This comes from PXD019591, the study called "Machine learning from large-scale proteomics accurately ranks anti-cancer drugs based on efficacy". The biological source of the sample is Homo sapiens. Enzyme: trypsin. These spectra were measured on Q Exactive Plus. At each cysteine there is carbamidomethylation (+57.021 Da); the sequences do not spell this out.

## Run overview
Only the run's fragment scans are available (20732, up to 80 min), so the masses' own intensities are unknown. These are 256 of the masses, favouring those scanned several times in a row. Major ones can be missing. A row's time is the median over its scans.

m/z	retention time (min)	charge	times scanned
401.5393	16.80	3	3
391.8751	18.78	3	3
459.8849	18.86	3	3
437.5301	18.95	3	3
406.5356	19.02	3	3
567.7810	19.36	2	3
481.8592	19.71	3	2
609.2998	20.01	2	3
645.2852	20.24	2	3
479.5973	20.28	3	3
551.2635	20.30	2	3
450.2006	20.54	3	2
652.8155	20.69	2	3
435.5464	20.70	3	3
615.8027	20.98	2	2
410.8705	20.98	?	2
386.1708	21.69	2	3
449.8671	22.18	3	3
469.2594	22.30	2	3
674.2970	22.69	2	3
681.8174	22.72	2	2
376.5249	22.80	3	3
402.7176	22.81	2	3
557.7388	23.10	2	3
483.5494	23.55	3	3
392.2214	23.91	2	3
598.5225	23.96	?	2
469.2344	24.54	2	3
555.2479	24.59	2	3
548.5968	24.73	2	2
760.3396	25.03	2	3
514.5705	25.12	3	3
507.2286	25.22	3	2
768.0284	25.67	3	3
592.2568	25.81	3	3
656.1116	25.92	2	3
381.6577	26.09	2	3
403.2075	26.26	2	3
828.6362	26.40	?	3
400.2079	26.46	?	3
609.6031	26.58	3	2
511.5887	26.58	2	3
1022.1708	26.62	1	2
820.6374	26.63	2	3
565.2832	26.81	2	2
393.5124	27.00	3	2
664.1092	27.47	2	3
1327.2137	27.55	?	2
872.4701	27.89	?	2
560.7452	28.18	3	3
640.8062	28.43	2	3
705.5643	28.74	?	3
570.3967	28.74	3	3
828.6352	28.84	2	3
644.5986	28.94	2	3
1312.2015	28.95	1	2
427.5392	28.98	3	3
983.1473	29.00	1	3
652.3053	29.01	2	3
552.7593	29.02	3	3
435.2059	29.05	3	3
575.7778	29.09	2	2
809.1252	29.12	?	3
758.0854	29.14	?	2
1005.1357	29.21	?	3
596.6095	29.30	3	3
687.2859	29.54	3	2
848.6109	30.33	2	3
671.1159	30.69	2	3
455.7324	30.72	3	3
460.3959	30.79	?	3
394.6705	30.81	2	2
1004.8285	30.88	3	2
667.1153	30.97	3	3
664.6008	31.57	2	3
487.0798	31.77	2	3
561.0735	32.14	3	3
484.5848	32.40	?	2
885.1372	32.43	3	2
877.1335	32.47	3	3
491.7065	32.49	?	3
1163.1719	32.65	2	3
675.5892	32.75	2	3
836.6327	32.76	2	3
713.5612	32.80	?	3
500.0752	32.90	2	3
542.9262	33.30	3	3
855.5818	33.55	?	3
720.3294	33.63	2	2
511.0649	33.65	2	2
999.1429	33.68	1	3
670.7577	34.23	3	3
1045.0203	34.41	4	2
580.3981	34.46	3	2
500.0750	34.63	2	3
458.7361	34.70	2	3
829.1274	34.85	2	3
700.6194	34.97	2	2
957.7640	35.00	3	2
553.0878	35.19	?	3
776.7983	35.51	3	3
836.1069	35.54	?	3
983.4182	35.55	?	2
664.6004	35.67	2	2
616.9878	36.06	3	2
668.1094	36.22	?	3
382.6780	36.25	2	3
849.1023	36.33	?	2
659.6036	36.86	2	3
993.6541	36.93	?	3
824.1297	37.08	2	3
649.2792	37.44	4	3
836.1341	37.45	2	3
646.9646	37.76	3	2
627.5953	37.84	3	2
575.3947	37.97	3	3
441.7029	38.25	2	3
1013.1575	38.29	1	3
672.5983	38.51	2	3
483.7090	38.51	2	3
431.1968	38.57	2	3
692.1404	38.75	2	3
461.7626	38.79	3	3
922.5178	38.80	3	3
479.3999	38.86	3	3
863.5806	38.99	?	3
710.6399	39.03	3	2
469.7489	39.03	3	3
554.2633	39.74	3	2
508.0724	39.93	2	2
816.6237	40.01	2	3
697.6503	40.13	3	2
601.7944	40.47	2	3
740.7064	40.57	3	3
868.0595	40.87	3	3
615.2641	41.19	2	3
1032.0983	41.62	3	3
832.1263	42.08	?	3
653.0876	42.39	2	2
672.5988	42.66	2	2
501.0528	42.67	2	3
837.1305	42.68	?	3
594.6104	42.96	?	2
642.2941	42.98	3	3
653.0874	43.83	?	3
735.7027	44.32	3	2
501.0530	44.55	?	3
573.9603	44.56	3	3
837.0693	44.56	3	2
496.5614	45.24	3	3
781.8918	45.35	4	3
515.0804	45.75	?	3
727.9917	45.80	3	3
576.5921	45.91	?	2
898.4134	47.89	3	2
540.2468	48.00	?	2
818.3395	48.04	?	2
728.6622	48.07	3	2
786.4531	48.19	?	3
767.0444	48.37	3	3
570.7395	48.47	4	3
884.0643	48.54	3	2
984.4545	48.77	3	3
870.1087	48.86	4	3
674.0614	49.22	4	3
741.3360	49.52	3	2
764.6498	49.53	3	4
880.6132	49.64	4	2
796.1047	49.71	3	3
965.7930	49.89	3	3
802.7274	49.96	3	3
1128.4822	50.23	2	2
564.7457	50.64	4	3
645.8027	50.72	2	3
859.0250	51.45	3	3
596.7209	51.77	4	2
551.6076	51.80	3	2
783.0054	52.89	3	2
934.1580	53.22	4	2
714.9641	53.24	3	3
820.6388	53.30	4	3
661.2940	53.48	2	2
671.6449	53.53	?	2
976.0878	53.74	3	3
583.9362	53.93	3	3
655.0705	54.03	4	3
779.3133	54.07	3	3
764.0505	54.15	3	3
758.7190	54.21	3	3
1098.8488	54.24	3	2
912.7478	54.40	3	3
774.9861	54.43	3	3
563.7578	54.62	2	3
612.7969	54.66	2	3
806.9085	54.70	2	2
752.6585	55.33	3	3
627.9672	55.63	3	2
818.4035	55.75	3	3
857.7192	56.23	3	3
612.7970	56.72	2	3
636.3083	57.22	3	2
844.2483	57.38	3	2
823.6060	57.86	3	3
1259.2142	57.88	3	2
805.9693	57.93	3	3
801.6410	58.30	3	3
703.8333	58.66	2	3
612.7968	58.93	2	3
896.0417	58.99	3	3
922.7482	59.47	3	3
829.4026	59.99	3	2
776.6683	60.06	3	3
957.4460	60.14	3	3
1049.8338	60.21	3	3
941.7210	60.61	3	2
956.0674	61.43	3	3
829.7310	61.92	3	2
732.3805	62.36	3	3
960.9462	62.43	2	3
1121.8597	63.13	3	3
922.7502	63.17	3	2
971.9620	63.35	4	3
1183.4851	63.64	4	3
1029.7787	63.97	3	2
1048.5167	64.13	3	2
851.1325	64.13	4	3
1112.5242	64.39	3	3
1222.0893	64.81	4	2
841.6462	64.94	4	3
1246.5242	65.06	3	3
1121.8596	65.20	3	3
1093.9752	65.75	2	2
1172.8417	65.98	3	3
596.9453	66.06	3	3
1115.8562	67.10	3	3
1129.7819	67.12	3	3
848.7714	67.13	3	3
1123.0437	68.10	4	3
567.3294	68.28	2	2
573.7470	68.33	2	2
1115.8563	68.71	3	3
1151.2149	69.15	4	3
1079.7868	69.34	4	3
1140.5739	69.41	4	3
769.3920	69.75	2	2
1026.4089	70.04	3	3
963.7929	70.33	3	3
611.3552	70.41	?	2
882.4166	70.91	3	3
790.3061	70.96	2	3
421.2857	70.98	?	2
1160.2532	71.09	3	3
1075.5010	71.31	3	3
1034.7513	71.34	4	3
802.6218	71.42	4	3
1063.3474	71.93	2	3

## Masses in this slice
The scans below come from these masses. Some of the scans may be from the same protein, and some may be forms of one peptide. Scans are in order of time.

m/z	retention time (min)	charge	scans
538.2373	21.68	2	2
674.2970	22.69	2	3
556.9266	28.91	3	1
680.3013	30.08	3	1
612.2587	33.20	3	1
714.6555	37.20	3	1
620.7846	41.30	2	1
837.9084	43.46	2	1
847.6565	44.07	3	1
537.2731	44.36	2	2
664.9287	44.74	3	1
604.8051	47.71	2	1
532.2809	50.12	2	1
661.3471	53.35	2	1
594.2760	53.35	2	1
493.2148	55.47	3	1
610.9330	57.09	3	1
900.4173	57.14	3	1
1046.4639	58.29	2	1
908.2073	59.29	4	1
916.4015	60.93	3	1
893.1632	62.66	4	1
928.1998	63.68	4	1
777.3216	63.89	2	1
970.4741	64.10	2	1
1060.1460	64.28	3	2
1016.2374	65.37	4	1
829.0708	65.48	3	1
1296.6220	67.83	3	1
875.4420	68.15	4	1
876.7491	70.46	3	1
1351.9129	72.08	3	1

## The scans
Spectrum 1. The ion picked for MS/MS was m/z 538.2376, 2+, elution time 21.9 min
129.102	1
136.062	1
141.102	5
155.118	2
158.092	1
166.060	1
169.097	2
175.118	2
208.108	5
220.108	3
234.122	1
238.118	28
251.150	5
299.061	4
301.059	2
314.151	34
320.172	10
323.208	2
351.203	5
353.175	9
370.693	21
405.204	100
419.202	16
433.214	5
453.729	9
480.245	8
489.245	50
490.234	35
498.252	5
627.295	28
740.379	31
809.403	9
Interpretation: APS(ph)IHGGSGGR - 0.99
From: Keratin, type I cytoskeletal 19 (KRT19, P08727) (or a close relative)
Fragment ions:
| m/z | ion |
|---|---|
| 141.10 | a2 |
| 158.09 | y1-NH3 |
| 169.10 | b2 |
| 175.12 | y1 |
| 208.11 | y5-H2O^2+ |
| 238.12 | b3-H3PO4 |
| 251.15 | int IH |
| 314.15 | y7^2+ |
| 351.20 | b4-H3PO4 |
| 370.69 | y8^2+ |
| 405.20 | y9-H3PO4^2+ |
| 433.21 | y5 |
| 453.73 | y10-H3PO4^2+ |
| 489.25 | precursor-H3PO4^2+ |
| 490.23 | y6 |
| 627.30 | y7 |
| 740.38 | y8 |
| 809.40 | y9-H3PO4 |

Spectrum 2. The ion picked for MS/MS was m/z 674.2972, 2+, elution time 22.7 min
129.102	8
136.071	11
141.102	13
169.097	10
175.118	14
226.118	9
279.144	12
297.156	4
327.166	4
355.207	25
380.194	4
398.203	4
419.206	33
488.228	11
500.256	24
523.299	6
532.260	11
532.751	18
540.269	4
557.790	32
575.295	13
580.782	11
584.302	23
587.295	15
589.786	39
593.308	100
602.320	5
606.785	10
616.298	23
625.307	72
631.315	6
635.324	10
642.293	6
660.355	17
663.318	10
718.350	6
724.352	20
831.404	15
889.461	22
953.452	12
Interpretation: APQTQHVS(ph)PM(ox)R - 0.99
From: Elongation factor 1-delta (EEF1D, P29692)
Fragment ions:
| m/z | ion |
|---|---|
| 141.10 | a2 |
| 169.10 | b2 |
| 175.12 | y1 |
| 226.12 | int PQ |
| 279.14 | b3-H2O |
| 297.16 | b3 |
| 327.17 | int PQT |
| 355.21 | y3-CH4SO |
| 380.19 | b4-H2O |
| 398.20 | b4 |
| 419.21 | y3 |
| 488.23 | y4-H3PO4 |
| 587.30 | y5-H3PO4 |
| 589.79 | y10-H3PO4^2+ |
| 625.31 | precursor-H3PO4^2+ |
| 635.32 | a6 |
| 642.29 | precursor-CH4SO^2+ |
| 663.32 | b6 |
| 724.35 | y6-H3PO4 |
| 831.40 | b8-H3PO4 |
| 953.45 | y8-H3PO4 |

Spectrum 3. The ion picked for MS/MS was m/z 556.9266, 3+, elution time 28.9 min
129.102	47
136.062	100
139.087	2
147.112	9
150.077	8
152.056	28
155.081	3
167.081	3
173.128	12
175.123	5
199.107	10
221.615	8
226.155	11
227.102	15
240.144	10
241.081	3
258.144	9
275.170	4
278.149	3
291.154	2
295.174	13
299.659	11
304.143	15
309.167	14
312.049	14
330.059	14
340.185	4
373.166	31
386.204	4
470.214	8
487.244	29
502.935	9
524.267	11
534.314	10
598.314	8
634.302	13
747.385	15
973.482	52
Interpretation: RM(ox)S(ph)PKPELTEEQK - 0.99
From: Centrin-2 (CETN2, P41208)
Fragment ions:
| m/z | ion |
|---|---|
| 129.10 | y1-H2O |
| 147.11 | y1 |
| 240.14 | b2-CH4SO |
| 258.14 | y2-NH3 |
| 275.17 | y2 |
| 299.66 | b5-H3PO4^2+ |
| 304.14 | b2 |
| 340.19 | int PEL |
| 373.17 | b3-H3PO4 |
| 386.20 | y3-H2O |
| 470.21 | b4-H3PO4 |
| 487.24 | y8^2+ |
| 524.27 | precursor-H3PO4^3+ |
| 598.31 | b5-H3PO4 |
| 634.30 | y5 |
| 747.39 | y6 |
| 973.48 | y8 |

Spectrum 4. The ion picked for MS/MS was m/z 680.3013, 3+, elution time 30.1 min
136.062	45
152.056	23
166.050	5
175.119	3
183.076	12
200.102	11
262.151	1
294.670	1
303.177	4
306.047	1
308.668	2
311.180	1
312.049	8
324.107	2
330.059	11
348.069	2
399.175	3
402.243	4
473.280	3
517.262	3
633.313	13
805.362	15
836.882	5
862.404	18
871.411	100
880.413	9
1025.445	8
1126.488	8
Interpretation: AQPGRHS(ph)VTGYGDCAVGAR - 0.95 / AQPGRHSVT(ph)GYGDCAVGAR - 0.05
Too few site-determining ions to place the modification firmly.
From: LIM domain-containing protein ajuba (AJUBA, Q96IF1)
Fragment ions (first sequence):
| m/z | ion |
|---|---|
| 175.12 | y1 |
| 183.08 | b2-NH3 |
| 200.10 | b2 |
| 303.18 | y3 |
| 311.18 | int PGR |
| 402.24 | y4 |
| 473.28 | y5 |
| 633.31 | y6 |
| 805.36 | y8 |
| 871.41 | y17-H3PO4^2+ |
| 1025.45 | y10 |
| 1126.49 | y11 |

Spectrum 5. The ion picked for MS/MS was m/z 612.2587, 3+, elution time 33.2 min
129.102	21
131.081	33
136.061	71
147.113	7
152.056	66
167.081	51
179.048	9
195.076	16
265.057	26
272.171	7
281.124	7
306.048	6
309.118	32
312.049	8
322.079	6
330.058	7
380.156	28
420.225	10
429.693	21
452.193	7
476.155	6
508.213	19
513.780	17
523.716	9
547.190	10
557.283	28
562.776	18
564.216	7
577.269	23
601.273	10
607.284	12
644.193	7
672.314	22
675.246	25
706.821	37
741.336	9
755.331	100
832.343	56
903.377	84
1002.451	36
Interpretation: SAPS(ph)PNAQVACDHCLK - 0.95 / S(ph)APSPNAQVACDHCLK - 0.05
Too few site-determining ions to place the modification firmly.
From: E3 ubiquitin/ISG15 ligase TRIM25 (TRIM25, Q14258)
Fragment ions (first sequence):
| m/z | ion |
|---|---|
| 129.10 | y1-H2O |
| 131.08 | a2 |
| 147.11 | y1 |
| 420.23 | y3 |
| 452.19 | y7^2+ |
| 476.16 | int PS(ph)PN |
| 547.19 | int PS(ph)PNA |
| 557.28 | y4 |
| 601.27 | y10^2+ |
| 607.28 | b7-H3PO4 |
| 672.31 | y5 |
| 675.25 | int PS(ph)PNAQ |
| 706.82 | y12^2+ |
| 741.34 | y13-H3PO4^2+ |
| 832.34 | y6 |
| 903.38 | y7 |
| 1002.45 | y8 |

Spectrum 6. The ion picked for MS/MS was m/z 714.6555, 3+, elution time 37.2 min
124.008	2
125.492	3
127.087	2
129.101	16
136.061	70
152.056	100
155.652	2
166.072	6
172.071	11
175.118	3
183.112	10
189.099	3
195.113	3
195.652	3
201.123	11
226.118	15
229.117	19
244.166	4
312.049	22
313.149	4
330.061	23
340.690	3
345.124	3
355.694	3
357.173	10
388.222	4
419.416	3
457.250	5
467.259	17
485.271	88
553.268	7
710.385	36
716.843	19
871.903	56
Interpretation: LDTGPQS(ph)LSGKST(ph)PQPPSGK - 0.25 / LDTGPQSLS(ph)GKST(ph)PQPPSGK - 0.15 / LDTGPQS(ph)LSGKS(ph)TPQPPSGK - 0.15 / LDTGPQSLSGKS(ph)T(ph)PQPPSGK - 0.10 / anything else - 0.35
Too few site-determining ions to place the modification firmly.
From: General transcription factor IIF subunit 1 (GTF2F1, P35269), if the peptide is right
Fragment ions (first sequence):
| m/z | ion |
|---|---|
| 129.10 | y1-H2O |
| 201.12 | a2 |
| 229.12 | b2 |
| 355.69 | y7^2+ |
| 388.22 | y4 |
| 467.26 | y5-H2O |
| 485.27 | y5 |
| 710.39 | y7 |
| 716.84 | y14-H3PO4^2+ |

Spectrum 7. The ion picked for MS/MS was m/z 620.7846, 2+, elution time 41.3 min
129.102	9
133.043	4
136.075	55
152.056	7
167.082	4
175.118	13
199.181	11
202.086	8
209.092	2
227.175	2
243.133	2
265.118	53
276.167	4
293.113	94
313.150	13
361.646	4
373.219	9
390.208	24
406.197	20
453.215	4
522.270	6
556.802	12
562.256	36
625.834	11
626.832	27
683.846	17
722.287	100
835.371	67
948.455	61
Interpretation: YELLCGDNTR - 0.99
From: Serotransferrin (TF, Q29443, Bos taurus), a common contaminant
Fragment ions:
| m/z | ion |
|---|---|
| 133.04 | imm. C(cam) |
| 136.08 | imm. Y |
| 175.12 | y1 |
| 199.18 | int LL-CO |
| 227.18 | int LL |
| 243.13 | int EL |
| 265.12 | a2 |
| 276.17 | y2 |
| 293.11 | b2 |
| 361.65 | y6^2+ |
| 390.21 | y3 |
| 406.20 | b3 |
| 562.26 | y5 |
| 722.29 | y6 |
| 835.37 | y7 |
| 948.46 | y8 |

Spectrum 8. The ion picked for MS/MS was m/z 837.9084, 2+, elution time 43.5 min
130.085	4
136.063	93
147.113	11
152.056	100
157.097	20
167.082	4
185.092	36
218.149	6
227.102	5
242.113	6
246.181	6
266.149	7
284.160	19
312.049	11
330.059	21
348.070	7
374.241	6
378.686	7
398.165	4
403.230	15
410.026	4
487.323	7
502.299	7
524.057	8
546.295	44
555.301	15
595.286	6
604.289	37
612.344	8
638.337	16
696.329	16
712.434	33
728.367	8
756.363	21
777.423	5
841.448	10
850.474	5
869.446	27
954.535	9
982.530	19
Interpretation: SPVPSPGSSS(ph)PQLQVK - 0.60 / SPVPSPGSS(ph)SPQLQVK - 0.20 / SPVPSPGS(ph)SSPQLQVK - 0.15
Too few site-determining ions to place the modification firmly.
From: MICAL-like protein 1 (MICALL1, Q8N3F8)
Fragment ions (first sequence):
| m/z | ion |
|---|---|
| 130.09 | y1-NH3 |
| 147.11 | y1 |
| 157.10 | a2 |
| 167.08 | b2-H2O |
| 185.09 | b2 |
| 242.11 | int SPG |
| 246.18 | y2 |
| 266.15 | b3-H2O |
| 284.16 | b3 |
| 374.24 | y3 |
| 487.32 | y4 |
| 555.30 | y11-H3PO4^2+ |
| 595.29 | y11-H2O^2+ |
| 604.29 | y11^2+ |
| 696.33 | y13^2+ |
| 712.43 | y6 |
Probable second peptide in the scan: TSRPENAIIYNNNEDFQVGQAK (3+, m/z 836.74): y2 218.15, y4 403.23, y5 502.30, b7 756.36, y7 777.42, b8 869.45, b9 982.53

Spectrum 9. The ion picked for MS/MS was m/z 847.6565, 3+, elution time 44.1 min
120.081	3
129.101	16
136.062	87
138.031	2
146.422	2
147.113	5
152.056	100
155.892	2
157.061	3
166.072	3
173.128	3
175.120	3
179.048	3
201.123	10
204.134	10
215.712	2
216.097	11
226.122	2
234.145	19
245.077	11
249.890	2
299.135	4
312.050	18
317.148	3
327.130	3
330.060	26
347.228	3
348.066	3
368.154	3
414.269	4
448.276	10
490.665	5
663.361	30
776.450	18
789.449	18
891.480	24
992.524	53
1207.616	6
Interpretation: DS(ph)HSSEEDEAS(ph)SQTDLSQTISK - 0.15 / DSHS(ph)SEEDEAS(ph)SQTDLSQTISK - 0.15 / DSHSS(ph)EEDEAS(ph)SQTDLSQTISK - 0.15 / DS(ph)HSS(ph)EEDEASSQTDLSQTISK - 0.15 / anything else - 0.40
Too few site-determining ions to place the modification firmly.
From: Torsin-1A-interacting protein 1 (TOR1AIP1, Q5JTV8), if the peptide is right
Fragment ions (first sequence):
| m/z | ion |
|---|---|
| 129.10 | y1-H2O |
| 147.11 | y1 |
| 234.15 | y2 |
| 299.14 | int SQT-H2O |
| 317.15 | int SQT |
| 347.23 | y3 |
| 448.28 | y4 |
| 663.36 | y6 |
| 776.45 | y7 |
| 891.48 | y8 |
| 992.52 | y9 |
| 1207.62 | y11 |

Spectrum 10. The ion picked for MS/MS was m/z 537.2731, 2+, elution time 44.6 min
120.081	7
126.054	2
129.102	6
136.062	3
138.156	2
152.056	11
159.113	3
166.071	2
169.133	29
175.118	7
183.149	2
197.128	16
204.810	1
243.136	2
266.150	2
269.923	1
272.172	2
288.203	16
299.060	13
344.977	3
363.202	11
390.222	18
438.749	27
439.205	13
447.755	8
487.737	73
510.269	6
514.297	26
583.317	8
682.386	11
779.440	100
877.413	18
Interpretation: VPPVS(ph)PELR - 0.99
From: Chromosome alignment-maintaining phosphoprotein 1 (CHAMP1, Q96JM3)
Fragment ions:
| m/z | ion |
|---|---|
| 169.13 | a2 |
| 175.12 | y1 |
| 197.13 | b2 |
| 288.20 | y2 |
| 390.22 | y7-H3PO4^2+ |
| 438.75 | y8-H3PO4^2+ |
| 487.74 | y8^2+ |
| 514.30 | y4 |
| 583.32 | y5-H3PO4 |
| 682.39 | y6-H3PO4 |
| 779.44 | y7-H3PO4 |
| 877.41 | y7 |

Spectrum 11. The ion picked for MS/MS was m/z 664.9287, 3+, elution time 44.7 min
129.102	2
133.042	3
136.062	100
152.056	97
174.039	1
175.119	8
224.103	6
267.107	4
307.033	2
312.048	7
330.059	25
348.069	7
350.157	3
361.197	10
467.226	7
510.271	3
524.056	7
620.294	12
Interpretation: HESIYCGGGSS(ph)SACVWR - 0.30 / HESIYCGGGS(ph)SSACVWR - 0.25 / HESIYCGGGSSS(ph)ACVWR - 0.20 / HESIY(ph)CGGGSSSACVWR - 0.15
Too few site-determining ions to place the modification firmly.
From: Oxysterol-binding protein-related protein 3 (OSBPL3, Q9H4L5)
Fragment ions (first sequence):
| m/z | ion |
|---|---|
| 133.04 | imm. C(cam) |
| 175.12 | y1 |
| 267.11 | b2 |
| 361.20 | y2 |
| 467.23 | b4 |
| 620.29 | y4 |

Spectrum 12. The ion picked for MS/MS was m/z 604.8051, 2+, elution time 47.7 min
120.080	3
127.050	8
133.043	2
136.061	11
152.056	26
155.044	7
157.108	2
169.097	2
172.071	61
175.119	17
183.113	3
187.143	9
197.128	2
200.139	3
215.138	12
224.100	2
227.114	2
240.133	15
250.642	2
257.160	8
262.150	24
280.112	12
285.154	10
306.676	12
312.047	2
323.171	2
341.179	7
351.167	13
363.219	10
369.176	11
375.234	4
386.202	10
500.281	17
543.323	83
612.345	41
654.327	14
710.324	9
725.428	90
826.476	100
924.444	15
Interpretation: GNITLS(ph)PAISR - 0.99
From: F-BAR domain only protein 2 (FCHO2, Q0JRZ9)
Fragment ions:
| m/z | ion |
|---|---|
| 155.04 | b2-NH3 |
| 157.11 | y1-H2O |
| 169.10 | int PA |
| 172.07 | b2 |
| 175.12 | y1 |
| 187.14 | int IT-CO |
| 197.13 | int IT-H2O |
| 215.14 | int IT |
| 257.16 | a3 |
| 262.15 | y2 |
| 285.15 | b3 |
| 306.68 | y6-H3PO4^2+ |
| 363.22 | y7-H3PO4^2+ |
| 369.18 | b4-NH3 |
| 375.23 | y3 |
| 386.20 | b4 |
| 543.32 | y5 |
| 612.35 | y6-H3PO4 |
| 710.32 | y6 |
| 725.43 | y7-H3PO4 |
| 826.48 | y8-H3PO4 |
| 924.44 | y8 |

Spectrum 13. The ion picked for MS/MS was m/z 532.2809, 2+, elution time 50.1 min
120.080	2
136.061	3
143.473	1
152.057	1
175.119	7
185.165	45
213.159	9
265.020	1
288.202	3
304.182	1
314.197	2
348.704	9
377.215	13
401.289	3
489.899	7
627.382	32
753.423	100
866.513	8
Interpretation: VIGS(ph)PEILR - 0.99
From: Microtubule-associated serine/threonine-protein kinase 2 (MAST2, Q6P0Q8)
Fragment ions:
| m/z | ion |
|---|---|
| 175.12 | y1 |
| 185.17 | a2 |
| 213.16 | b2 |
| 288.20 | y2 |
| 314.20 | y5^2+ |
| 348.70 | y6-H3PO4^2+ |
| 377.22 | y7-H3PO4^2+ |
| 401.29 | y3 |
| 627.38 | y5 |
| 753.42 | y7-H3PO4 |
| 866.51 | y8-H3PO4 |

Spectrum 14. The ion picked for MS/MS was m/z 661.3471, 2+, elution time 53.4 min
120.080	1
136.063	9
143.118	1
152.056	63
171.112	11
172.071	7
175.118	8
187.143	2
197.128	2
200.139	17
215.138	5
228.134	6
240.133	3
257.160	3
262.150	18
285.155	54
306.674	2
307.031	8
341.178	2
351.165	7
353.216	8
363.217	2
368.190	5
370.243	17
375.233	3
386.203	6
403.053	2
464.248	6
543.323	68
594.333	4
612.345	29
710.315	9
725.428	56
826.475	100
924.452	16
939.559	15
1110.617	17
Relative to scan 12, this peptide measures about 113.08 Da heavier. The peaks in common include that scan's y1, y2, y3, y5, y6 and y8. Moved by the same mass: that scan's b2 to 285.16 (b3 here).
Interpretation: IGNITLS(ph)PAISR - 0.99
From: F-BAR domain only protein 2 (FCHO2, Q0JRZ9)
Fragment ions:
| m/z | ion |
|---|---|
| 143.12 | a2 |
| 171.11 | b2 |
| 172.07 | int GN |
| 175.12 | y1 |
| 187.14 | int IT-CO |
| 197.13 | int IT-H2O |
| 200.14 | int NI-CO |
| 215.14 | int IT |
| 228.13 | int NI |
| 257.16 | a3 |
| 262.15 | y2 |
| 285.16 | b3 |
| 306.67 | y6-H3PO4^2+ |
| 363.22 | y7-H3PO4^2+ |
| 375.23 | y3 |
| 386.20 | int GNIT |
| 543.32 | y5 |
| 612.35 | y6-H3PO4 |
| 710.32 | y6 |
| 725.43 | y7-H3PO4 |
| 826.48 | y8-H3PO4 |
| 924.45 | y8 |
| 939.56 | y9-H3PO4 |
| 1110.62 | y11-H3PO4 |

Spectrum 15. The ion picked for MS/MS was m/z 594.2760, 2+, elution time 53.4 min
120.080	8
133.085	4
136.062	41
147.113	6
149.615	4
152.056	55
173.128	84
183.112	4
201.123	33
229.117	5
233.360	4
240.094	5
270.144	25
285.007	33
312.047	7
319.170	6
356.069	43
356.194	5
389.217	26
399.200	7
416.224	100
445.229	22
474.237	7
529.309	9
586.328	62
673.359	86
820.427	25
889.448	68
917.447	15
Interpretation: SIS(ph)FSGLPSGR - 0.99
From: mRNA decay activator protein ZFP36 (ZFP36, P26651)
Fragment ions:
| m/z | ion |
|---|---|
| 120.08 | imm. F |
| 173.13 | a2 |
| 183.11 | b2-H2O |
| 201.12 | b2 |
| 270.14 | b3-H3PO4 |
| 319.17 | y3 |
| 399.20 | y4-NH3 |
| 416.22 | y4 |
| 445.23 | y9-H3PO4^2+ |
| 529.31 | y5 |
| 586.33 | y6 |
| 673.36 | y7 |
| 820.43 | y8 |
| 889.45 | y9-H3PO4 |

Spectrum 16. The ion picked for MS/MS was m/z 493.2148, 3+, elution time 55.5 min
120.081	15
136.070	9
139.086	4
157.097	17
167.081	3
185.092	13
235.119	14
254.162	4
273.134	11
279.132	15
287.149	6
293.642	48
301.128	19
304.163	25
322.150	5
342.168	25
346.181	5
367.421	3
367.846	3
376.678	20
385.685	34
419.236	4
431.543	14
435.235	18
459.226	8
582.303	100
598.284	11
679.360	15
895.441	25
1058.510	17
Interpretation: SPHYFS(ph)PFRPY - 0.99
From: Serine/arginine-rich splicing factor 9 (SRSF9, Q13242)
Fragment ions:
| m/z | ion |
|---|---|
| 120.08 | imm. F |
| 157.10 | a2 |
| 167.08 | b2-H2O |
| 185.09 | b2 |
| 235.12 | int PH |
| 254.16 | int RP |
| 273.13 | int HY-CO |
| 279.13 | y2 |
| 301.13 | int HY |
| 322.15 | b3 |
| 435.24 | y3 |
| 582.30 | y4 |
| 598.28 | y9-H3PO4^2+ |
| 679.36 | y5 |
| 895.44 | y7-H3PO4 |
| 1058.51 | y8-H3PO4 |

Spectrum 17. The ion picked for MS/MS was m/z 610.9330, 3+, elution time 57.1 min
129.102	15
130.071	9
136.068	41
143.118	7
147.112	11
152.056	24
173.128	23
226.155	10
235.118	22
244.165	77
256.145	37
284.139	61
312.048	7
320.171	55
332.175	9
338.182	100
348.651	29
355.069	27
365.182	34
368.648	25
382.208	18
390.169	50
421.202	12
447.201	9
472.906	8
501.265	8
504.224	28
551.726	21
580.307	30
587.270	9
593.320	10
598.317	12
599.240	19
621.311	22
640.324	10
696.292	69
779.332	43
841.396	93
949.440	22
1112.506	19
Interpretation: SLHPWYGIT(ph)PTSS(ph)PK - 0.80 / SLHPWYGIT(ph)PTS(ph)SPK - 0.15
Too few site-determining ions to place the modification firmly.
From: MICAL-like protein 1 (MICALL1, Q8N3F8)
Fragment ions (first sequence):
| m/z | ion |
|---|---|
| 129.10 | y1-H2O |
| 147.11 | y1 |
| 173.13 | a2 |
| 226.16 | y2-H2O |
| 235.12 | int HP |
| 244.17 | y2 |
| 256.15 | int PW-CO |
| 284.14 | int PW |
| 320.17 | b3-H2O |
| 338.18 | b3 |
| 348.65 | y6^2+ |
| 390.17 | y7-H3PO4^2+ |
| 421.20 | b7^2+ |
| 447.20 | int PWY |
| 501.27 | y5-H3PO4 |
| 504.22 | int PWYG |
| 593.32 | a5 |
| 598.32 | y6-H3PO4 |
| 599.24 | y5 |
| 621.31 | b5 |
| 696.29 | y6 |
| 779.33 | y7-H3PO4 |
| 841.40 | b7 |
| 949.44 | y9-H3PO4 |
| 1112.51 | y10-H3PO4 |

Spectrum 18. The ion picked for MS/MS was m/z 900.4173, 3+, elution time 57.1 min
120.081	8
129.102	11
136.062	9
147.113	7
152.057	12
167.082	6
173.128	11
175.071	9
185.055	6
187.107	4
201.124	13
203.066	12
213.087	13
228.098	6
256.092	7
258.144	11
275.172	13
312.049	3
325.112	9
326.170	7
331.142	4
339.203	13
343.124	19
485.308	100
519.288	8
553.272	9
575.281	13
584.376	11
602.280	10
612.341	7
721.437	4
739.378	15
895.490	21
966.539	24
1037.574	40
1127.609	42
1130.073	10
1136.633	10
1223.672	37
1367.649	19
Interpretation: DSAS(ph)PSTSSFCLGVSVAASSHVPIQK - 0.80 / anything else - 0.20
From: Cullin-4B (CUL4B, Q13620), if the peptide is right
Fragment ions:
| m/z | ion |
|---|---|
| 120.08 | imm. F |
| 129.10 | y1-H2O |
| 147.11 | y1 |
| 175.07 | a2 |
| 185.06 | b2-H2O |
| 187.11 | int VS |
| 203.07 | b2 |
| 256.09 | b3-H2O |
| 258.14 | y2-NH3 |
| 275.17 | y2 |
| 331.14 | int CLG |
| 339.20 | int PIQ |
| 343.12 | b4-H3PO4 |
| 485.31 | y4 |
| 519.29 | y10^2+ |
| 584.38 | y5 |
| 612.34 | y12^2+ |
| 721.44 | y6 |
| 895.49 | y8 |
| 966.54 | y9 |
| 1037.57 | y10 |
| 1130.07 | y22^2+ |
| 1136.63 | y11 |
| 1223.67 | y12 |

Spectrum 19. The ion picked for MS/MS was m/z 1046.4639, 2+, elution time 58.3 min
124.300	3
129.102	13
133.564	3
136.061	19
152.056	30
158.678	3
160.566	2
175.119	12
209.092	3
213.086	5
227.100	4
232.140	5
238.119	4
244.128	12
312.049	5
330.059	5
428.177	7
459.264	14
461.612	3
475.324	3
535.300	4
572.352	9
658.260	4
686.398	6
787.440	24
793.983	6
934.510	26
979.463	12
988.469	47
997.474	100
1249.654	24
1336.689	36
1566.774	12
Interpretation: KDS(ph)DTESSDLFTNLNLGR - 0.98
From: Zinc finger protein 330 (ZNF330, Q9Y3S2)
Fragment ions:
| m/z | ion |
|---|---|
| 175.12 | y1 |
| 227.10 | b2-NH3 |
| 232.14 | y2 |
| 244.13 | b2 |
| 428.18 | b4-H3PO4 |
| 459.26 | y4 |
| 572.35 | y5 |
| 658.26 | b6-H3PO4 |
| 686.40 | y6 |
| 787.44 | y7 |
| 934.51 | y8 |
| 997.47 | precursor-H3PO4^2+ |
| 1249.65 | y11 |
| 1336.69 | y12 |
| 1566.77 | y14 |

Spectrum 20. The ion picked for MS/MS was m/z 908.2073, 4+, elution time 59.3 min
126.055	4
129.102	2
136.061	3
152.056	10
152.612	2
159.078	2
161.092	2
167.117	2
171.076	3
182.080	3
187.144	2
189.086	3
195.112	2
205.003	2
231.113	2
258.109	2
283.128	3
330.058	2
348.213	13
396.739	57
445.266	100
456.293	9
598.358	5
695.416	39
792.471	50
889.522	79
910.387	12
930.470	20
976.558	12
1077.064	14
Interpretation: LTS(ph)GKLSGINEIPRPFS(ph)PPVTSNTSPPPAAPLAR - 0.20 / LT(ph)SGKLSGINEIPRPFS(ph)PPVTSNTSPPPAAPLAR - 0.15 / LTSGKLS(ph)GINEIPRPFS(ph)PPVTSNTSPPPAAPLAR - 0.15 / anything else - 0.50
Too few site-determining ions to place the modification firmly.
From: F-BAR domain only protein 2 (FCHO2, Q0JRZ9), if the peptide is right
Fragment ions (first sequence):
| m/z | ion |
|---|---|
| 161.09 | int TS-CO |
| 167.12 | int PP-CO |
| 171.08 | int TS-H2O |
| 187.14 | a2 |
| 189.09 | int TS |
| 195.11 | int PP |
| 348.21 | y7^2+ |
| 396.74 | y8^2+ |
| 445.27 | y9^2+ |
| 456.29 | y4 |
| 598.36 | y6 |
| 695.42 | y7 |
| 792.47 | y8 |
| 889.52 | y9 |
| 930.47 | b17-H3PO4^2+ |
| 976.56 | y10 |
| 1077.06 | b20-H3PO4^2+ |

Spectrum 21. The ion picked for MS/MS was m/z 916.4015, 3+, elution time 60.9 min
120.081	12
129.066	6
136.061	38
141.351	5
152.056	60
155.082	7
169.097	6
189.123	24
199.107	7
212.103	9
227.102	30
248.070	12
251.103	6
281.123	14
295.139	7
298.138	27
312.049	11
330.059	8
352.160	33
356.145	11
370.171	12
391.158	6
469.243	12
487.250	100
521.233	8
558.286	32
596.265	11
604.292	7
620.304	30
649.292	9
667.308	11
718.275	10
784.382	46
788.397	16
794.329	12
Interpretation: FQSCLSPEEPAPES(ph)PQVPEAPGGSAV - 0.40 / FQSCLS(ph)PEEPAPESPQVPEAPGGSAV - 0.15 / anything else - 0.45
Too few site-determining ions to place the modification firmly.
From: TSC22 domain family protein 3 (TSC22D3, Q99576), if the peptide is right
Fragment ions (first sequence):
| m/z | ion |
|---|---|
| 120.08 | imm. F |
| 189.12 | y2 |
| 212.10 | int PGG |
| 298.14 | int EPA |
| 356.15 | int PEE |
| 370.17 | int PGGSA |
| 469.24 | y6-H2O |
| 487.25 | y6 |
| 558.29 | y7 |
| 784.38 | y9 |

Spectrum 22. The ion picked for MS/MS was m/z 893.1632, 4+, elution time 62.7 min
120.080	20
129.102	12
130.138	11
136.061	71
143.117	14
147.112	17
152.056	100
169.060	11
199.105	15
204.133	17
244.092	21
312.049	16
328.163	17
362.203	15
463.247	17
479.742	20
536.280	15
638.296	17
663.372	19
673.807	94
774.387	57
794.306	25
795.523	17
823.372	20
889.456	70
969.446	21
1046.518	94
Interpretation: GISEDSHLESLQDVGQSAAPTFMIS(ph)PETVTGTGK - 0.90
From: Microtubule-associated protein 4 (MAP4, P27816)
Fragment ions:
| m/z | ion |
|---|---|
| 120.08 | imm. F |
| 129.10 | y1-H2O |
| 143.12 | a2 |
| 147.11 | y1 |
| 204.13 | y2 |
| 362.20 | y4 |
| 463.25 | y5 |
| 479.74 | y10-H3PO4^2+ |
| 536.28 | y11-H3PO4^2+ |
| 663.37 | y7 |
| 774.39 | y8-H2O |
| 823.37 | y15^2+ |
| 889.46 | y9 |

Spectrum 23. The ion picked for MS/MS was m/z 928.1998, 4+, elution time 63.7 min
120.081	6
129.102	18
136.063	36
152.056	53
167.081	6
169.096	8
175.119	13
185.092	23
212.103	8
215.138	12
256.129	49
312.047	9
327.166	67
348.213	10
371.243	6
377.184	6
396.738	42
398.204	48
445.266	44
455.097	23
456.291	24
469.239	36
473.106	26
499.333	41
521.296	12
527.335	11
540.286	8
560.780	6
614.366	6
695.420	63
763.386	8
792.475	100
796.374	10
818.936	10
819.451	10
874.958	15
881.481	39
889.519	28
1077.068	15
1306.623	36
Interpretation: LTS(ph)GKLSGINEIPRPFS(ph)PPVTSNTS(ph)PPPAAPLAR - 0.20 / LTSGKLS(ph)GINEIPRPFS(ph)PPVTSNTS(ph)PPPAAPLAR - 0.20 / LTS(ph)GKLSGINEIPRPFS(ph)PPVTS(ph)NTSPPPAAPLAR - 0.05 / LTS(ph)GKLS(ph)GINEIPRPFSPPVTSNTS(ph)PPPAAPLAR - 0.05 / anything else - 0.50
Too few site-determining ions to place the modification firmly.
From: F-BAR domain only protein 2 (FCHO2, Q0JRZ9), if the peptide is right
Fragment ions (first sequence):
| m/z | ion |
|---|---|
| 120.08 | imm. F |
| 169.10 | int PA |
| 175.12 | y1 |
| 215.14 | b2 |
| 348.21 | y7^2+ |
| 396.74 | y8^2+ |
| 445.27 | y9^2+ |
| 456.29 | y4 |
| 469.24 | b9^2+ |
| 527.34 | y5 |
| 695.42 | y7 |
| 792.48 | y8 |
| 889.52 | y9 |
| 1077.07 | b20-H3PO4^2+ |

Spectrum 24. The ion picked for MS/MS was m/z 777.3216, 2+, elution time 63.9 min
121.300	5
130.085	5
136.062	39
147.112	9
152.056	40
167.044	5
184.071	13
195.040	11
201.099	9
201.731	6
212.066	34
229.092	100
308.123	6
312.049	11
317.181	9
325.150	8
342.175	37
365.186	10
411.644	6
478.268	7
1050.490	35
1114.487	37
Interpretation: NNLSAS(ph)M(ox)FDLSMK - 0.70 / NNLS(ph)ASM(ox)FDLSMK - 0.20
Too few site-determining ions to place the modification firmly.
From: Rab11 family-interacting protein 5 (RAB11FIP5, Q9BXF6)
Fragment ions (first sequence):
| m/z | ion |
|---|---|
| 130.09 | y1-NH3 |
| 147.11 | y1 |
| 201.10 | a2 |
| 212.07 | b2-NH3 |
| 229.09 | b2 |
| 325.15 | b3-NH3 |
| 342.18 | b3 |
| 365.19 | y3 |
| 478.27 | y4 |
| 1114.49 | y10-H3PO4 |

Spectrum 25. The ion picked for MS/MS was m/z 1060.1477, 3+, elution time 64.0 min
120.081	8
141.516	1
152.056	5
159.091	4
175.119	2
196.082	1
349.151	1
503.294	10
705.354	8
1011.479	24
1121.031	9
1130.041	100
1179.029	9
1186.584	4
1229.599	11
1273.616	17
Interpretation: GGSFWSSIPAS(ph)PASRPGSFTFPGDSDSLQR - 0.85 / anything else - 0.15
From: Triple functional domain protein (TRIO, O75962)
Fragment ions:
| m/z | ion |
|---|---|
| 120.08 | imm. F |
| 159.09 | imm. W |
| 175.12 | y1 |
| 349.15 | b4 |
| 503.29 | y4 |
| 705.35 | y6 |
| 1011.48 | y19^2+ |
| 1130.04 | y22-H3PO4^2+ |
| 1179.03 | y22^2+ |
| 1186.58 | y23-H3PO4^2+ |
| 1273.62 | y25-H3PO4^2+ |

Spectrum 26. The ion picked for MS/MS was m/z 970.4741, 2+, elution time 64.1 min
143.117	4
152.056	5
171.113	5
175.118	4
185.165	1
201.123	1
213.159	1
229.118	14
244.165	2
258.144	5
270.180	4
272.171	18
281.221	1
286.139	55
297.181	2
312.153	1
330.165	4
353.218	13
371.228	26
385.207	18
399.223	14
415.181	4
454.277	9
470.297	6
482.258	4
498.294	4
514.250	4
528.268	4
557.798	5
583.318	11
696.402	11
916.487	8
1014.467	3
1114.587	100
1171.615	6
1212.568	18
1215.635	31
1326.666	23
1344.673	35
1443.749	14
Interpretation: LDGLVETPTGYIES(ph)LPR - 0.99
From: Nucleosome assembly protein 1-like 1 (NAP1L1, P55209)
Fragment ions:
| m/z | ion |
|---|---|
| 143.12 | int GL-CO |
| 171.11 | int GL |
| 175.12 | y1 |
| 185.17 | int LV-CO |
| 201.12 | a2 |
| 213.16 | int LV |
| 229.12 | b2 |
| 258.14 | a3 |
| 270.18 | int GLV |
| 272.17 | y2 |
| 286.14 | b3 |
| 312.15 | int VET-H2O |
| 330.17 | int VET |
| 371.23 | a4 |
| 385.21 | int DGLV |
| 399.22 | b4 |
| 454.28 | y4-H3PO4 |
| 470.30 | a5 |
| 498.29 | b5 |
| 557.80 | y10-H3PO4^2+ |
| 583.32 | y5-H3PO4 |
| 696.40 | y6-H3PO4 |
| 916.49 | y8-H3PO4 |
| 1014.47 | y8 |
| 1114.59 | y10-H3PO4 |
| 1212.57 | y10 |
| 1215.64 | y11-H3PO4 |
| 1344.67 | y12-H3PO4 |
| 1443.75 | y13-H3PO4 |

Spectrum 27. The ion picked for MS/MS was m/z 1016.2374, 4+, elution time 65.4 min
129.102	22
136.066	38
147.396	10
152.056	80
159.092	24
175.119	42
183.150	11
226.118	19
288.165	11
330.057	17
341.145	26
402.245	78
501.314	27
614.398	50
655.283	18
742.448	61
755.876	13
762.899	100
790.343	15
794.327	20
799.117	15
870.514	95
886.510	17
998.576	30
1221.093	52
Interpretation: VAYEGS(ph)DSEKGEGAEPLKVPVWEPQDWQQQLVNIR - 0.25 / VAYEGSDS(ph)EKGEGAEPLKVPVWEPQDWQQQLVNIR - 0.25 / VAY(ph)EGSDSEKGEGAEPLKVPVWEPQDWQQQLVNIR - 0.05 / anything else - 0.45
Too few site-determining ions to place the modification firmly.
From: Endonuclease III-like protein 1 (NTHL1, P78549), if the peptide is right
Fragment ions (first sequence):
| m/z | ion |
|---|---|
| 159.09 | imm. W |
| 175.12 | y1 |
| 226.12 | int PQ |
| 341.15 | int PQD |
| 402.25 | y3 |
| 501.31 | y4 |
| 614.40 | y5 |
| 655.28 | int PQDWQ |
| 762.90 | y12^2+ |
| 870.51 | y7 |
| 998.58 | y8 |

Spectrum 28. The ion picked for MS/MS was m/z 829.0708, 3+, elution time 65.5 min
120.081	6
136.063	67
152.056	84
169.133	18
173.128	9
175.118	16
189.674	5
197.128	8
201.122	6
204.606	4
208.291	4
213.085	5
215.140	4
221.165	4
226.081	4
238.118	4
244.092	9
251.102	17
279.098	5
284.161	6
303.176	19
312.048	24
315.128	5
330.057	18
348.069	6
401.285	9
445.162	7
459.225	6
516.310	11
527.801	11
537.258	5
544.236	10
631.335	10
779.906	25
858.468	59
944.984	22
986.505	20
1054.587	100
Interpretation: unassigned

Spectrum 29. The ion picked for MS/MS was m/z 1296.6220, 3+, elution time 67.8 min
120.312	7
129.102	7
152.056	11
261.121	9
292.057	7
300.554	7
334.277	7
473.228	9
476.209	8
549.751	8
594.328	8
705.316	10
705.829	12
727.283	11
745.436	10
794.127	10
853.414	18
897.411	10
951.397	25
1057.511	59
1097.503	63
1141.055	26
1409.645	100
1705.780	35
Interpretation: ENSGS(ph)SSIGIPIAVPTPSPPTIGPAAPGSAPGSQYGTMTR - 0.15 / ENS(ph)GSSSIGIPIAVPTPSPPTIGPAAPGSAPGSQYGTMTR - 0.15 / ENSGSS(ph)SIGIPIAVPTPSPPTIGPAAPGSAPGSQYGTMTR - 0.15 / ENSGSSS(ph)IGIPIAVPTPSPPTIGPAAPGSAPGSQYGTMTR - 0.15 / anything else - 0.40
Too few site-determining ions to place the modification firmly.
From: Isoform 3 of Abl interactor 1 (ABI1, Q8IZP0-3), if the peptide is right
Fragment ions (first sequence):
| m/z | ion |
|---|---|
| 705.32 | y14^2+ |
| 853.41 | y18^2+ |
| 1057.51 | y22^2+ |
| 1097.50 | y10 |
| 1141.06 | y24-NH3^2+ |
| 1409.65 | y14 |
| 1705.78 | y18 |

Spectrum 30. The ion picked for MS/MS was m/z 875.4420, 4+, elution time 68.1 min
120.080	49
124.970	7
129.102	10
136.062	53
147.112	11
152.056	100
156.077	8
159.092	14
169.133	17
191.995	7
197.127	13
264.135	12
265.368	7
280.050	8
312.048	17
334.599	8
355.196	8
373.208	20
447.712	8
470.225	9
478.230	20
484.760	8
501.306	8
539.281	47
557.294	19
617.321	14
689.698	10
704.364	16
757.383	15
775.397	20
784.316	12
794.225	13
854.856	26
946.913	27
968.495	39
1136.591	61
Interpretation: KILDPNTGEPAPVLSSPPPADVST(ph)FLAFPSPEK - 0.35 / KILDPNTGEPAPVLSSPPPADVSTFLAFPS(ph)PEK - 0.25 / KILDPNTGEPAPVLSS(ph)PPPADVSTFLAFPSPEK - 0.20 / KILDPNTGEPAPVLS(ph)SPPPADVSTFLAFPSPEK - 0.05 / anything else - 0.15
Too few site-determining ions to place the modification firmly.
From: Ran GTPase-activating protein 1 (RANGAP1, P46060)
Fragment ions (first sequence):
| m/z | ion |
|---|---|
| 120.08 | imm. F |
| 129.10 | y1-H2O |
| 147.11 | y1 |
| 169.13 | b3-H2O^2+ |
| 197.13 | int PV |
| 355.20 | y3-H2O |
| 373.21 | y3 |
| 470.23 | int PADVS |
| 478.23 | int PPPAD |
| 484.76 | b9^2+ |
| 539.28 | y5-H2O |
| 557.29 | y5 |
| 617.32 | b12^2+ |
| 704.36 | y6 |
| 757.38 | y7-H2O |
| 775.40 | y7 |
| 968.50 | b9 |
| 1136.59 | b11 |

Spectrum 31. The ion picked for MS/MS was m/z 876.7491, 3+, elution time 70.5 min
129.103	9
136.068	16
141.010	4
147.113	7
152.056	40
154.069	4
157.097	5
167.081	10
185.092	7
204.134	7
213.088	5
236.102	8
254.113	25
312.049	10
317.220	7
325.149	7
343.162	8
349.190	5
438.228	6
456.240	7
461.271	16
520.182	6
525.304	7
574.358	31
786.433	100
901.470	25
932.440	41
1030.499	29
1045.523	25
Interpretation: YDLES(ph)ASAILPSSAIEDPDLGSLGK - 0.45 / YDLESAS(ph)AILPSSAIEDPDLGSLGK - 0.40 / anything else - 0.15
Too few site-determining ions to place the modification firmly.
From: Rab11 family-interacting protein 5 (RAB11FIP5, Q9BXF6)
Fragment ions (first sequence):
| m/z | ion |
|---|---|
| 129.10 | y1-H2O |
| 147.11 | y1 |
| 157.10 | int PS-CO |
| 167.08 | int PS-H2O |
| 185.09 | int PS |
| 204.13 | y2 |
| 213.09 | int DP |
| 317.22 | y3 |
| 343.16 | int PSSA |
| 461.27 | y5 |
| 574.36 | y6 |
| 786.43 | y8 |
| 901.47 | y9 |
| 932.44 | b9-H3PO4 |
| 1030.50 | y10 |
| 1045.52 | b10-H3PO4 |

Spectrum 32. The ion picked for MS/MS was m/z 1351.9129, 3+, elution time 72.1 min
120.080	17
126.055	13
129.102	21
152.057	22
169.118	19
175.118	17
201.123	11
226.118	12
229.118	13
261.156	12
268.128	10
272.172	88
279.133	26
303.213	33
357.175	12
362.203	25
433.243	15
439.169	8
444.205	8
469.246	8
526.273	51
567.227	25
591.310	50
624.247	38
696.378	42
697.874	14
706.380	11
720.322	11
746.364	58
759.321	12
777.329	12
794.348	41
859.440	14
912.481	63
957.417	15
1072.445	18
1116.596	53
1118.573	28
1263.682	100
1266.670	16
Interpretation: DLQSEFGITGDPQPSSFSPSSWCQGASQDYGLGGAS(ph)PR - 0.90
From: 182 kDa tankyrase-1-binding protein (TNKS1BP1, Q9C0C2)
Fragment ions:
| m/z | ion |
|---|---|
| 120.08 | imm. F |
| 175.12 | y1 |
| 201.12 | a2 |
| 226.12 | int PQ |
| 229.12 | b2 |
| 272.17 | y2 |
| 357.18 | b3 |
| 439.17 | y3 |
| 444.21 | b4 |
| 469.25 | y5-H3PO4 |
| 526.27 | y6-H3PO4 |
| 567.23 | y5 |
| 624.25 | y6 |
| 696.38 | y8-H3PO4 |
| 720.32 | b6 |
| 759.32 | b7-H2O |
| 777.33 | b7 |
| 794.35 | y8 |
| 859.44 | y9-H3PO4 |
| 957.42 | y9 |
| 1072.45 | y10 |

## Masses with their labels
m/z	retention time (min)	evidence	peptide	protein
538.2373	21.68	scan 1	APS(ph)IHGGSGGR	KRT19 (or a close relative)
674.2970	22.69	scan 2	APQTQHVS(ph)PM(ox)R	EEF1D
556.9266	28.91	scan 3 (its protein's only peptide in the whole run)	RM(ox)S(ph)PKPELTEEQK	CETN2 (rests on one peptide)
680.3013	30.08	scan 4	AQPGRHS(ph)VTGYGDCAVGAR (site uncertain)	AJUBA
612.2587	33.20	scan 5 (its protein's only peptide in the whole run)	SAPS(ph)PNAQVACDHCLK (site uncertain)	TRIM25 (rests on one peptide)
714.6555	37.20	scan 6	LDTGPQS(ph)LSGKST(ph)PQPPSGK (only a guess)	GTF2F1, if the peptide is right
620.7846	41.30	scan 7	YELLCGDNTR	TF of Bos taurus, a contaminant
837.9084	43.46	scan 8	SPVPSPGSSS(ph)PQLQVK (site uncertain)	MICALL1
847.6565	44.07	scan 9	DS(ph)HSSEEDEAS(ph)SQTDLSQTISK (only a guess)	TOR1AIP1, if the peptide is right
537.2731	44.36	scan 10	VPPVS(ph)PELR	CHAMP1
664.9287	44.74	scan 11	HESIYCGGGSS(ph)SACVWR (site uncertain)	OSBPL3
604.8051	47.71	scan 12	GNITLS(ph)PAISR	FCHO2
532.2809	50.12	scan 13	VIGS(ph)PEILR	MAST2
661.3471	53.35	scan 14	IGNITLS(ph)PAISR	FCHO2
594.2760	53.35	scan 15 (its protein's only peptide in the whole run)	SIS(ph)FSGLPSGR	ZFP36 (rests on one peptide)
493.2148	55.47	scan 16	SPHYFS(ph)PFRPY	SRSF9
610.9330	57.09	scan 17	SLHPWYGIT(ph)PTSS(ph)PK (site uncertain)	MICALL1
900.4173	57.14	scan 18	DSAS(ph)PSTSSFCLGVSVAASSHVPIQK (uncertain)	CUL4B, if the peptide is right
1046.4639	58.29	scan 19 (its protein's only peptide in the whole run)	KDS(ph)DTESSDLFTNLNLGR	ZNF330 (rests on one peptide)
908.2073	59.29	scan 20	LTS(ph)GKLSGINEIPRPFS(ph)PPVTSNTSPPPAAPLAR (only a guess)	FCHO2, if the peptide is right
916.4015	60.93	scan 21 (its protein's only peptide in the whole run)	FQSCLSPEEPAPES(ph)PQVPEAPGGSAV (only a guess)	TSC22D3, if the peptide is right (rests on one peptide)
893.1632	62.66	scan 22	GISEDSHLESLQDVGQSAAPTFMIS(ph)PETVTGTGK	MAP4
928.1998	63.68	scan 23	LTS(ph)GKLSGINEIPRPFS(ph)PPVTSNTS(ph)PPPAAPLAR (only a guess)	FCHO2, if the peptide is right
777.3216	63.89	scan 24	NNLSAS(ph)M(ox)FDLSMK (site uncertain)	RAB11FIP5
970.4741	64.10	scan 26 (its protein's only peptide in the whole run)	LDGLVETPTGYIES(ph)LPR	NAP1L1 (rests on one peptide)
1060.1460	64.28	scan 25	GGSFWSSIPAS(ph)PASRPGSFTFPGDSDSLQR	TRIO
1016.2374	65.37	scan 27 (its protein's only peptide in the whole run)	VAYEGS(ph)DSEKGEGAEPLKVPVWEPQDWQQQLVNIR (only a guess)	NTHL1, if the peptide is right (rests on one peptide)
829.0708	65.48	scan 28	unknown	-
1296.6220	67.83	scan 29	ENSGS(ph)SSIGIPIAVPTPSPPTIGPAAPGSAPGSQYGTMTR (only a guess)	ABI1, if the peptide is right
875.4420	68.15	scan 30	KILDPNTGEPAPVLSSPPPADVST(ph)FLAFPSPEK (site uncertain)	RANGAP1
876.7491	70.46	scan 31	YDLES(ph)ASAILPSSAIEDPDLGSLGK (site uncertain)	RAB11FIP5
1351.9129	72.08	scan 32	DLQSEFGITGDPQPSSFSPSSWCQGASQDYGLGGAS(ph)PR	TNKS1BP1

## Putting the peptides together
- Scans 8 and 17: 2 peptides of MICAL-like protein 1 (MICALL1, Q8N3F8). These scans cover residues 459-473 and 612-627 of its 863 residues.
- Scans 12 and 14: 2 peptides of F-BAR domain only protein 2 (FCHO2, Q0JRZ9). These scans cover residues 381-392 of its 810 residues. Scans 20 and 23 may belong here too.
- Scans 24 and 31: 2 peptides of Rab11 family-interacting protein 5 (RAB11FIP5, Q9BXF6). These scans cover residues 171-183 and 203-227 of its 653 residues.